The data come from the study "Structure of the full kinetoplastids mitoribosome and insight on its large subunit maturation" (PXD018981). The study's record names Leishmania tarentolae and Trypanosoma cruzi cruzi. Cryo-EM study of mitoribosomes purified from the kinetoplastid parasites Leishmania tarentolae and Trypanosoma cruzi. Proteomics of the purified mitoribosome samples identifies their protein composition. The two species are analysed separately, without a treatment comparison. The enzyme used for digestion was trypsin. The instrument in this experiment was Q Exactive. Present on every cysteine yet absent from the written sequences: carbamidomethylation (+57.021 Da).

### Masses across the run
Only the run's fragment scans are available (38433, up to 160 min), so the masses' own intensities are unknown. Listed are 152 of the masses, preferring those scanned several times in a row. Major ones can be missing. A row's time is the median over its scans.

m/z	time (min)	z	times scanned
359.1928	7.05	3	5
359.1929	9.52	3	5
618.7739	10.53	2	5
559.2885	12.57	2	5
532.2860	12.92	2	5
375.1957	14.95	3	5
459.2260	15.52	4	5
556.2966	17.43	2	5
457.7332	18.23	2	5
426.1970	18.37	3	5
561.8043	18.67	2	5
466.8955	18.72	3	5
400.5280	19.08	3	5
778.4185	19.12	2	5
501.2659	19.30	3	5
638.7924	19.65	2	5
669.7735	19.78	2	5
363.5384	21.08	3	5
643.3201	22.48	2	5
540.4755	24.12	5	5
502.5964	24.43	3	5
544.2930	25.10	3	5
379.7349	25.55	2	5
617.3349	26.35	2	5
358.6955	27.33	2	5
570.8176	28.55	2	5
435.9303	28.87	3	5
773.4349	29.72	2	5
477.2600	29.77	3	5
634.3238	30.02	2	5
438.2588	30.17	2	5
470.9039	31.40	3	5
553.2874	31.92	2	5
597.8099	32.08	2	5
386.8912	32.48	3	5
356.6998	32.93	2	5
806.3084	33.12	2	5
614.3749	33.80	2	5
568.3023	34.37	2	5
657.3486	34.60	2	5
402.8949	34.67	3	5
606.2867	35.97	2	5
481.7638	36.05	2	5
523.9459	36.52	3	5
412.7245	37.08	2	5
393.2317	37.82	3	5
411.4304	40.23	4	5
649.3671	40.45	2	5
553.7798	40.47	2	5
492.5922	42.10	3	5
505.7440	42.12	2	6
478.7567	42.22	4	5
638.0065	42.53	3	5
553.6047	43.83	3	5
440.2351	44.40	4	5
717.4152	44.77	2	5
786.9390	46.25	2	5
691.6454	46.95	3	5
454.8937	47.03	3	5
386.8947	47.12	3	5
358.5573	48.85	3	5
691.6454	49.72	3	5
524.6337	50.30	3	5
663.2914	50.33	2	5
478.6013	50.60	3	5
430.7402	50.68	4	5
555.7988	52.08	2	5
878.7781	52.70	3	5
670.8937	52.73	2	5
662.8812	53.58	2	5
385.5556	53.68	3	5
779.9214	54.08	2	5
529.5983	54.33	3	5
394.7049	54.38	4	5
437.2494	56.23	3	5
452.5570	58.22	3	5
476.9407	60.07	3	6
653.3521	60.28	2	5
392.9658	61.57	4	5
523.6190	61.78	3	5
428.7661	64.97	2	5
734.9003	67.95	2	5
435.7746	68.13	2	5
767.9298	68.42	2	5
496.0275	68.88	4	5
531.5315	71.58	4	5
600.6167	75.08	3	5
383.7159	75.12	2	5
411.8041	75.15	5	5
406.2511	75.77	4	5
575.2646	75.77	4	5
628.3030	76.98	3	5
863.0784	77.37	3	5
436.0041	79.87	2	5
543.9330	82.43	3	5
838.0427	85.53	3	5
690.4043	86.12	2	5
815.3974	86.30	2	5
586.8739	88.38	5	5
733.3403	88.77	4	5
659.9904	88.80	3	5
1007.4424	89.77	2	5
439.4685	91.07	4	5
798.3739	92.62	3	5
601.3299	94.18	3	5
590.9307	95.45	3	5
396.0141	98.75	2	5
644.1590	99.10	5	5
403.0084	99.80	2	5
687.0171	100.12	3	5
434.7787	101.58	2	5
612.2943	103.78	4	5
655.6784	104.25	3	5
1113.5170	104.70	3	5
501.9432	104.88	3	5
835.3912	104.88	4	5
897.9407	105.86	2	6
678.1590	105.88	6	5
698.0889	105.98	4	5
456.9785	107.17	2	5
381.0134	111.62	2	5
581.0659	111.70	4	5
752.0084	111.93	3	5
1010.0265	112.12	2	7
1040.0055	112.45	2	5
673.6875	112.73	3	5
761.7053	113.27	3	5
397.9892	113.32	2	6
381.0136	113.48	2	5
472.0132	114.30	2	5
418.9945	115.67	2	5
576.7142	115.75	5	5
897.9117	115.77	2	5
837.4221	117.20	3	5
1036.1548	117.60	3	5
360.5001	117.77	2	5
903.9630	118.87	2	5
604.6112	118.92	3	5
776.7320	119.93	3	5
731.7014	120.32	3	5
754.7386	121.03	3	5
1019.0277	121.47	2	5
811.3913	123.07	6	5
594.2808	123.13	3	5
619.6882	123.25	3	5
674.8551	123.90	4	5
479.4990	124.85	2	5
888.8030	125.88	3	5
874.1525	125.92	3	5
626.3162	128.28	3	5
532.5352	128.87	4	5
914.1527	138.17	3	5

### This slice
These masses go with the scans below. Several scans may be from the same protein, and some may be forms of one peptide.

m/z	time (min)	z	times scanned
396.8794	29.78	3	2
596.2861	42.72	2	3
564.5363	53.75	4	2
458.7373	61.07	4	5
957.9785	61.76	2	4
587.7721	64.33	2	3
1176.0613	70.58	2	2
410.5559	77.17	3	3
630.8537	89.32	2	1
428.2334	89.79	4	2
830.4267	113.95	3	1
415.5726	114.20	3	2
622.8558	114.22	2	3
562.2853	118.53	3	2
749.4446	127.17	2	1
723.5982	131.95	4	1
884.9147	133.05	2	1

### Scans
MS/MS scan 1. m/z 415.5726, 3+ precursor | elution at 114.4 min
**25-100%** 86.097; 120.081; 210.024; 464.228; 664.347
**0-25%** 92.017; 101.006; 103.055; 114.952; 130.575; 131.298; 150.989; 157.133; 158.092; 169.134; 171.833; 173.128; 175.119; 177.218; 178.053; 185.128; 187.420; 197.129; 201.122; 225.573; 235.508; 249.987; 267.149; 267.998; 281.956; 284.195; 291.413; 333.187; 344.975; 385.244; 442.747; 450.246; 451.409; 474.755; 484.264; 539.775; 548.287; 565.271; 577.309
Identified fragments:
175.119: y1 +R
333.187: y3 +SA
464.228: y4 +M
577.309: y5 +L
664.347: y6 +S
185.128: b2 +AL
284.195: b3 +V
385.244: b4 +T
158.092: y1-NH3
157.133: a2
86.097: imm. L/I
Ranking:
1. ALVTPVSLMSAR	0.99
Protein: Uncharacterized protein (LtaPh_1507700, A0A640KDV4, Leishmania tarentolae)

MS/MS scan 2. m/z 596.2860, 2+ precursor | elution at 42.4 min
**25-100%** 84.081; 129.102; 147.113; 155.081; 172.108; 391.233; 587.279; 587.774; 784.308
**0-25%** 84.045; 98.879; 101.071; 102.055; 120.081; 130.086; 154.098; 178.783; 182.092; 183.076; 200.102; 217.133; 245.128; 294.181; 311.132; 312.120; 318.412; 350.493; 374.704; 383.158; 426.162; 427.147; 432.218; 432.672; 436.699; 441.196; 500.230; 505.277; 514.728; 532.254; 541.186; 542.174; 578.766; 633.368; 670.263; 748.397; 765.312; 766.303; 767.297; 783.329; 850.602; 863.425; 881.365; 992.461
Identified fragments:
147.113: y1 +K
294.181: y2 +F
391.233: y3 +P
505.277: y4 +N
633.368: y5 +K
748.397: y6 +D
374.704: y6^2
863.425: y7 +D
432.218: y7^2
992.461: y8 +E
532.254: y9^2 +A
200.102: b2 +QA
129.102: y1-H2O
130.086: y1-NH3
182.092: b2-H2O
183.076: b2-NH3
311.132: b3-H2O
312.120: b3-NH3
426.162: b4-H2O
427.147: b4-NH3
541.186: b5-H2O
542.174: b5-NH3
670.263: b6-NH3
783.329: b7-H2O
784.308: b7-NH3
881.365: b8-NH3
101.071: a1
172.108: a2
587.279: precursor-H2O^2
587.774: precursor-NH3^2
217.133: int(PF-CO)
245.128: int(PF)
84.045: imm. E-H2O
84.081: imm. K-NH3
102.055: imm. E
120.081: imm. F
Ranking:
1. QAEDDKNPFK	0.99
Protein: Uncharacterized protein (C3747_187g137c, A0A2V2V354, Trypanosoma cruzi)

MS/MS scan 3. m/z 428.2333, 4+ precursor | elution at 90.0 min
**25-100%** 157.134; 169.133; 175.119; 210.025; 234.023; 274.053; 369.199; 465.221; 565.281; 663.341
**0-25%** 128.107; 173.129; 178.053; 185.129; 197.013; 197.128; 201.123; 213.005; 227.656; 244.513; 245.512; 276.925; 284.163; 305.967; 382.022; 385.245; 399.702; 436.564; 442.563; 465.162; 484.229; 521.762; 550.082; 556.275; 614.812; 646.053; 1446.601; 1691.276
Against scan 1, the neutral mass is about 465.21 Da heavier. The peaks in common include that scan's b2, b4 and y1.
Identified fragments:
175.119: y1 +R
369.199: y3 +GH
484.229: y4 +N[Deamidated]
399.702: y7^2 +SAR
465.221: y8^2 +M
521.762: y9^2 +L
565.281: y10^2 +S
614.812: y11^2 +V
663.341: y12^2 +P
442.563: y12^3
185.129: b2 +AL
385.245: b4 +VT
556.275: y10-H2O^2
157.134: a2
169.133: int(PV-CO)
173.129: int(VT-CO)
197.128: int(PV)
201.123: int(VT)
284.163: int(PVS)
Ranking:
1. ALVTPVSLMSARN[Deamidated]GHR	0.98
Protein: Uncharacterized protein (LtaPh_1507700, A0A640KDV4, Leishmania tarentolae)

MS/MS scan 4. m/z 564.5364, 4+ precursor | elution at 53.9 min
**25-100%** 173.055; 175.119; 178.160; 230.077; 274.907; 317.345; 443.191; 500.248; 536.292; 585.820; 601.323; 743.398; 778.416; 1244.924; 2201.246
Identified fragments:
175.119: y1 +R
536.292: y10^2
585.820: y11^2 +V
778.416: y15^2
443.191: b6
173.055: int(DG)
230.077: int(DGG)
Ranking:
1. AADGGAQEANTVVGSASGRPQRR	0.60
Protein: Guide RNA-binding protein of 21 kDa (C4B63_19g26, A0A2V2VIE6, Trypanosoma cruzi), if the peptide is right

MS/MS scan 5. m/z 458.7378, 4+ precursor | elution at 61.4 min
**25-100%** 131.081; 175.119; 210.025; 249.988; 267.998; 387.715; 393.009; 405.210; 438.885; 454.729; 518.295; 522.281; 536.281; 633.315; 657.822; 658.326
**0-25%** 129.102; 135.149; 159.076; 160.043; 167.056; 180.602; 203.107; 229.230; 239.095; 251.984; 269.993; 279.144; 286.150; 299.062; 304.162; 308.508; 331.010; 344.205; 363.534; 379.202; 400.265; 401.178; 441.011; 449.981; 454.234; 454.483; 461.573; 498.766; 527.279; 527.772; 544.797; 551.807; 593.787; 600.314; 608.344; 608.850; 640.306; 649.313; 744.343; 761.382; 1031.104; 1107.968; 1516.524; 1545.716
Identified fragments: nothing assigned
Ranking: unassigned

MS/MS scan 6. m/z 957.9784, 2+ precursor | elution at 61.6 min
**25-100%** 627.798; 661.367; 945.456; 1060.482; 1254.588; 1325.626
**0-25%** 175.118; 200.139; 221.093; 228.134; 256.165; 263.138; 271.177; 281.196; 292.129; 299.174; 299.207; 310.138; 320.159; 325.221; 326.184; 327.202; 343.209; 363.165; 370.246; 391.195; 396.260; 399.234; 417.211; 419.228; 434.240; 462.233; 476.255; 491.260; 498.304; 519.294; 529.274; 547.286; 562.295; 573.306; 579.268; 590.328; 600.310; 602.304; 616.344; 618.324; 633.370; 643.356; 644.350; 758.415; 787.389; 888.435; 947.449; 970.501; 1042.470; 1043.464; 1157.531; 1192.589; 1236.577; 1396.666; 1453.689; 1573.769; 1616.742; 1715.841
Identified fragments: nothing assigned
Ranking: no confident match

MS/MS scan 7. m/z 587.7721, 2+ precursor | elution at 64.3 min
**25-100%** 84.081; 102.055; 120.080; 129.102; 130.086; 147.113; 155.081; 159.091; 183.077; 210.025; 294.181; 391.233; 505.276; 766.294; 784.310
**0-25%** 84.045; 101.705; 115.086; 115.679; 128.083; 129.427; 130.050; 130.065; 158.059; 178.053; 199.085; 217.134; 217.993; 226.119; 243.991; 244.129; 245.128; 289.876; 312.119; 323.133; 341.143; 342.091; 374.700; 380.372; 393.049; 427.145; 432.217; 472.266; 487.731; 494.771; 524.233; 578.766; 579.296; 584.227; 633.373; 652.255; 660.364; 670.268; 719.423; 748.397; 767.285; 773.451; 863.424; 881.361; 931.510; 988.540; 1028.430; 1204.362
Compared with scan 2, this peptide measures about 17.03 Da lighter. Recurring here: scan 2's y2, y3, y4, y5, y6, y6^2, y7 and y7^2. Shifted by that mass: that scan's b2 to 183.077.
Identified fragments:
147.113: y1 +K
294.181: y2 +F
391.233: y3 +P
505.276: y4 +N
633.373: y5 +K
748.397: y6 +D
374.700: y6^2
863.424: y7 +D
432.217: y7^2
183.077: b2 +[Gln->pyro-Glu]-QA
312.119: b3 +E
427.145: b4 +D
670.268: b6 +DK
784.310: b7 +N
881.361: b8 +P
1028.430: b9 +F
129.102: y1-H2O
130.086: y1-NH3
487.731: y8-H2O^2
652.255: b6-H2O
766.294: b7-H2O
767.285: b7-NH3
84.045: a1
155.081: a2
578.766: precursor-H2O^2
217.134: int(PF-CO)
244.129: int(DK)
245.128: int(PF)
84.081: imm. K-NH3
102.055: imm. E
120.080: imm. F
Ranking:
1. [Gln->pyro-Glu]-QAEDDKNPFK	0.99
Protein: Uncharacterized protein (C3747_187g137c, A0A2V2V354, Trypanosoma cruzi)

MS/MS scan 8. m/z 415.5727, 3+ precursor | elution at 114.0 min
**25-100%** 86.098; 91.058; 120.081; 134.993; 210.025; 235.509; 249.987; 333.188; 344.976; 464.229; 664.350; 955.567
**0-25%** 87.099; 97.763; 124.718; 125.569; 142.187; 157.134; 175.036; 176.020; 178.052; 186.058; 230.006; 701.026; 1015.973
Same precursor as scan 1 and at about the same time. Shared peaks include that scan's y3, y4 and y6.
Identified fragments:
333.188: y3 +SAR
464.229: y4 +M
664.350: y6 +SL
157.134: a2
86.098: imm. L/I
Ranking:
1. ALVTPVSLMSAR	0.90
Protein: Uncharacterized protein (LtaPh_1507700, A0A640KDV4, Leishmania tarentolae)

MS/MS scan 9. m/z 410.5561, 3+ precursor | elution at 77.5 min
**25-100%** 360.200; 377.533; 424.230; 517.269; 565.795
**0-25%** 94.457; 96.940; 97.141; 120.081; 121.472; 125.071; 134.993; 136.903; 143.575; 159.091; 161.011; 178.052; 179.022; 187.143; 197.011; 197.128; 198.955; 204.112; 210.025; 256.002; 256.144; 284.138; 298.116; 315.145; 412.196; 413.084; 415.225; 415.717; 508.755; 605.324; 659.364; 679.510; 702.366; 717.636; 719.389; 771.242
Identified fragments:
719.389: y6
360.200: y6^2
424.230: y7^2 +Q
517.269: y8^2 +W
565.795: y9^2 +P
377.533: y9^3
197.128: b2 +VP
702.366: y6-NH3
415.225: y7-H2O^2
415.717: y7-NH3^2
508.755: y8-NH3^2
256.144: int(PW-CO)
284.138: int(PW)
315.145: int(WQ)
412.196: int(PWQ)
120.081: imm. F
159.091: imm. W
Ranking:
1. VPWQPSRFGR	0.90
Protein: Uncharacterized protein (LtaPh_1507700, A0A640KDV4, Leishmania tarentolae)

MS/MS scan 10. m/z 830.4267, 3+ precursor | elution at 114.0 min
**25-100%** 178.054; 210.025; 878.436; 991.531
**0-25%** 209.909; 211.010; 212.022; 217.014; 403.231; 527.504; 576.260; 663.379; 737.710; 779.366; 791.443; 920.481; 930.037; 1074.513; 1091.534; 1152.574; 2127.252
Identified fragments: nothing assigned
Ranking: unknown

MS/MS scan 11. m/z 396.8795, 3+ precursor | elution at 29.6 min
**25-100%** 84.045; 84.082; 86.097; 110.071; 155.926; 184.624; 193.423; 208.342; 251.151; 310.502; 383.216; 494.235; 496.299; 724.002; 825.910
Identified fragments:
383.216: y3 +AHR
496.299: y4 +L
251.151: b2 +HL
494.235: b4 +EN
84.045: imm. E-H2O
86.097: imm. L/I
110.071: imm. H
Ranking:
1. HLENAQLAHR	0.90
Protein: Uncharacterized protein (C3747_187g137c, A0A2V2V354, Trypanosoma cruzi)

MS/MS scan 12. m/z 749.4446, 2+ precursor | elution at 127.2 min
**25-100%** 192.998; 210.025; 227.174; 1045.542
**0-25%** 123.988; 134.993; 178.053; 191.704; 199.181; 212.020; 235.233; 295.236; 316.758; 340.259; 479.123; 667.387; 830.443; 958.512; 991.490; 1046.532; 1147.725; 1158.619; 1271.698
Identified fragments:
667.387: y6
830.443: y7 +Y
958.512: y8 +Q
1045.542: y9 +S
1158.619: y10 +I
1271.698: y11 +L
227.174: b2 +LL
340.259: b3 +L
199.181: a2
Ranking:
1. LLLISQYPQLGPR	0.99
Protein: Guide RNA-binding protein of 21 kDa (C4B63_19g26, A0A2V2VIE6, Trypanosoma cruzi)

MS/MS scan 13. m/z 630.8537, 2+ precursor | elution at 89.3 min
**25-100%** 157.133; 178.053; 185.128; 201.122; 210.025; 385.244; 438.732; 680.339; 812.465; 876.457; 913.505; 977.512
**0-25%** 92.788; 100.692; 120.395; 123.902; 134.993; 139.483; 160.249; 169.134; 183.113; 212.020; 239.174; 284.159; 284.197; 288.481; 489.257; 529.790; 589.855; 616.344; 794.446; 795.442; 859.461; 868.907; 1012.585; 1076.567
Compared with scan 1, this peptide measures about 16.00 Da heavier. The peaks in common include scan 1's b2, b3 and b4. Shifted by that mass: scan 1's y6 to 680.339.
Identified fragments:
680.339: y6
876.457: y8 +PV
438.732: y8^2
977.512: y9 +T
489.257: y9^2
1076.567: y10 +V
185.128: b2 +AL
284.197: b3 +V
385.244: b4 +T
616.344: y6-CH4SO
812.465: y8-CH4SO
913.505: y9-CH4SO
529.790: y10-H2O^2
157.133: a2
183.113: int(VT-H2O)
201.122: int(VT)
284.159: int(PVS)
Ranking:
1. ALVTPVSLM[Oxidation]SAR	0.90
Protein: Uncharacterized protein (LtaPh_1507700, A0A640KDV4, Leishmania tarentolae)

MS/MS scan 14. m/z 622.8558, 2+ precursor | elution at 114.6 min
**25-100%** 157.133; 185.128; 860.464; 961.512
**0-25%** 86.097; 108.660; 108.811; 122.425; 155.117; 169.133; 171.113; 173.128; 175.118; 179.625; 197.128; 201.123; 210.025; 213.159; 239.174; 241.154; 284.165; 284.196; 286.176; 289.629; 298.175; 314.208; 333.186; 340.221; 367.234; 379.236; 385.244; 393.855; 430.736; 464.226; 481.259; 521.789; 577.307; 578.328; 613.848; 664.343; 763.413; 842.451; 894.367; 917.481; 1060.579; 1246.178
Same neutral mass as scan 8, in a different charge state. Recurring here: scan 8's y3, y4 and y6.
Identified fragments:
175.118: y1 +R
333.186: y3 +SA
464.226: y4 +M
577.307: y5 +L
664.343: y6 +S
763.413: y7 +V
860.464: y8 +P
430.736: y8^2
961.512: y9 +T
481.259: y9^2
1060.579: y10 +V
185.128: b2 +AL
284.196: b3 +V
385.244: b4 +T
842.451: y8-H2O
521.789: y10-H2O^2
578.328: y11-H2O^2
367.234: b4-H2O
157.133: a2
613.848: precursor-H2O^2
169.133: int(PV-CO)
173.128: int(VT-CO)
197.128: int(PV)
201.123: int(VT)
213.159: int(LV)
298.175: int(VTP)
314.208: int(LVT)
86.097: imm. L/I
Ranking:
1. ALVTPVSLMSAR	0.99
Protein: Uncharacterized protein (LtaPh_1507700, A0A640KDV4, Leishmania tarentolae)

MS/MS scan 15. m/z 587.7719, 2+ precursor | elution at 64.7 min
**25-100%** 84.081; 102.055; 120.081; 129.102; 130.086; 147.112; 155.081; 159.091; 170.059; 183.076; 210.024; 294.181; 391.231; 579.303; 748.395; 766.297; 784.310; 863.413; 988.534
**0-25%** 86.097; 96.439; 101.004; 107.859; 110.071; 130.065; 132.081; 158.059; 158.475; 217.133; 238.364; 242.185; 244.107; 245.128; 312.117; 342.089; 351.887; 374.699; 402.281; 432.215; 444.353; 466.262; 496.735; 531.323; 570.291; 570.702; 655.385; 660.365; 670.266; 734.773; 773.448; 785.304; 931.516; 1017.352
The same precursor as scan 7 and at about the same time. Recurring here: that scan's b7, y1, y2, y3, y6, y6^2, y7 and y7^2.
Identified fragments:
147.112: y1 +K
294.181: y2 +F
391.231: y3 +P
748.395: y6 +DKN
374.699: y6^2
863.413: y7 +D
432.215: y7^2
496.735: y8^2 +E
183.076: b2 +[Gln->pyro-Glu]-QA
312.117: b3 +E
670.266: b6 +DDK
784.310: b7 +N
129.102: y1-H2O
130.086: y1-NH3
766.297: b7-H2O
155.081: a2
217.133: int(PF-CO)
245.128: int(PF)
84.081: imm. K-NH3
102.055: imm. E
120.081: imm. F
Ranking:
1. [Gln->pyro-Glu]-QAEDDKNPFK	0.99
Protein: Uncharacterized protein (C3747_187g137c, A0A2V2V354, Trypanosoma cruzi)

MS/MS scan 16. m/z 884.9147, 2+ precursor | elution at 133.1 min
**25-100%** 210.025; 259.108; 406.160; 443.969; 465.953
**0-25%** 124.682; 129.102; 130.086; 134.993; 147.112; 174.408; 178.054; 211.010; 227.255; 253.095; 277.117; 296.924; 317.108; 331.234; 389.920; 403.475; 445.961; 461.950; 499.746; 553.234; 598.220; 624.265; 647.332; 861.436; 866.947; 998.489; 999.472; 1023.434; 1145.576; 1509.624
Identified fragments:
147.112: y1 +K
331.234: y3 +AI
647.332: y6 +SND
861.436: y8 +DV
998.489: y9 +H
499.746: y9^2
1145.576: y10 +F
277.117: b2 +[Acetyl]-SF
406.160: b3 +E
553.234: b4 +F
624.265: b5 +A
1023.434: b8 +FHD
1509.624: b13
129.102: y1-H2O
130.086: y1-NH3
259.108: b2-H2O
253.095: int(HD)
317.108: int(SND)
Ranking:
1. [Acetyl]-SFEFAFHDVSNDAIK	0.99
Protein: Uncharacterized protein (C3747_187g137c, A0A2V2V354, Trypanosoma cruzi)

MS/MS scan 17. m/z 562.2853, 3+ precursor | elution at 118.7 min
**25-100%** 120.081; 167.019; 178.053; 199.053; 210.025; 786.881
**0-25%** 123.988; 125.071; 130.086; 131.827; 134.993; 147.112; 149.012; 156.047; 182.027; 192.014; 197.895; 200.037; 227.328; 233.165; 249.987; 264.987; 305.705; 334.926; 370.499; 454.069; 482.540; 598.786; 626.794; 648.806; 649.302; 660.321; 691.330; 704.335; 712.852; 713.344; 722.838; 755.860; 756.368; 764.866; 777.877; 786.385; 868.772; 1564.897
Identified fragments: nothing assigned
Ranking: no reliable match

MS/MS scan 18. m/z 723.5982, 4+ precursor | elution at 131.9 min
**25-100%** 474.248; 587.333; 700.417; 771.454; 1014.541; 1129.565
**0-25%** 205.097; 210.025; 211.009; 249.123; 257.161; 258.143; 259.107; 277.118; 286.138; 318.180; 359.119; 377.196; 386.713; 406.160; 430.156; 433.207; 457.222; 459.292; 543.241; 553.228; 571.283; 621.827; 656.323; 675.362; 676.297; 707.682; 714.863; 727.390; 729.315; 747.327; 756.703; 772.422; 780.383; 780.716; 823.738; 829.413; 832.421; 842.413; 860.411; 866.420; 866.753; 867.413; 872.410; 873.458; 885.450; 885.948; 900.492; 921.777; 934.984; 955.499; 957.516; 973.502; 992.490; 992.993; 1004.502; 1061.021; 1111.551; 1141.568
Compared with scan 16, the neutral mass is about 1122.55 Da heavier. The peaks in common include that scan's b2, b3 and b4. Shifted by that mass, divided by the ion's charge: scan 16's y9^2 to 1061.021 (y19^2 here).
Identified fragments:
459.292: y4
675.362: y6 +SE
772.422: y7 +P
386.713: y7^2
873.458: y8 +T
1004.502: y9 +M
1141.568: y10 +H
571.283: y10^2
727.390: y13^2 +AIK
885.450: y16^2 +SND
934.984: y17^2 +V
992.490: y18^2 +D
1061.021: y19^2 +H
707.682: y19^3
756.703: y20^3 +F
780.383: y21^3 +A
829.413: y22^3 +F
872.410: y23^3 +E
277.118: b2 +[Acetyl]-SF
406.160: b3 +E
553.228: b4 +F
257.161: y2-H2O
258.143: y2-NH3
259.107: b2-H2O
249.123: a2
286.138: int(TPS)
780.716: y21^3 13C
885.948: y16^2 13C
992.993: y18^2 13C
Ranking:
1. [Acetyl]-SFEFAFHDVSNDAIKHMTPSEALQK	0.99
Protein: Uncharacterized protein (C3747_187g137c, A0A2V2V354, Trypanosoma cruzi)
Probably co-isolated: FGLDGGEALIPAMR/2 at m/z 723.88, with b2 205.097, b3 318.180, y3 377.196, b4 433.207, y4 474.248, y5 587.333, y6 700.417, b8 747.327, y7 771.454, b9 860.411, y8 900.492, y9 957.516, b10 973.502, y10 1014.541, y11 1129.565

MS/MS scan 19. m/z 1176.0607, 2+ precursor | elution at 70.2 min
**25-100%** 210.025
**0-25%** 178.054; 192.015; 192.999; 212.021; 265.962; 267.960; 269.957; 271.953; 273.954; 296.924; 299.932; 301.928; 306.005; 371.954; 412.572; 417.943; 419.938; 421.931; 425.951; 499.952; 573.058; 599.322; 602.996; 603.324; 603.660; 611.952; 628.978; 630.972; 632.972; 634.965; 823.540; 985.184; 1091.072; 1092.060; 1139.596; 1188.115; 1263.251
Identified fragments: nothing assigned
Ranking: not identified

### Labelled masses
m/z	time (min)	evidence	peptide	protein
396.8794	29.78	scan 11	HLENAQLAHR	Uncharacterized protein (A0A2V2V354)
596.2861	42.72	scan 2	QAEDDKNPFK	Uncharacterized protein (A0A2V2V354)
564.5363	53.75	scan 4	AADGGAQEANTVVGSASGRPQRR (uncertain)	Guide RNA-binding protein of 21 kDa (A0A2V2VIE6), if the peptide is right
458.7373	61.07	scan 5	not assigned	-
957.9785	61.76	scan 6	not assigned	-
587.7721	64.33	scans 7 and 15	[Gln->pyro-Glu]-QAEDDKNPFK	Uncharacterized protein (A0A2V2V354)
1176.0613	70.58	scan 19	not assigned	-
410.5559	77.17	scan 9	VPWQPSRFGR	Uncharacterized protein (A0A640KDV4)
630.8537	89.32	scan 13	ALVTPVSLM[Oxidation]SAR	Uncharacterized protein (A0A640KDV4)
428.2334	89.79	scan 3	ALVTPVSLMSARN[Deamidated]GHR	Uncharacterized protein (A0A640KDV4)
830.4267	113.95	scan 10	not assigned	-
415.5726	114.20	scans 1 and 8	ALVTPVSLMSAR	Uncharacterized protein (A0A640KDV4)
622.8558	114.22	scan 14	ALVTPVSLMSAR	Uncharacterized protein (A0A640KDV4)
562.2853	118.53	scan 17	not assigned	-
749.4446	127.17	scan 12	LLLISQYPQLGPR	Guide RNA-binding protein of 21 kDa (A0A2V2VIE6)
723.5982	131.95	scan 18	[Acetyl]-SFEFAFHDVSNDAIKHMTPSEALQK	Uncharacterized protein (A0A2V2V354)
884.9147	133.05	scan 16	[Acetyl]-SFEFAFHDVSNDAIK	Uncharacterized protein (A0A2V2V354)

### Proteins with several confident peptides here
- Scans 1, 3, 8, 9, 13 and 14: 3 peptides of Uncharacterized protein (LtaPh_1507700, A0A640KDV4, Leishmania tarentolae). These scans cover residues 30-39 and 101-116 of its 655 residues.
- Scans 2, 7, 11, 15, 16 and 18: 4 peptides of Uncharacterized protein (C3747_187g137c, A0A2V2V354, Trypanosoma cruzi). These scans cover residues 2-36 and 92-101 of its 101 residues.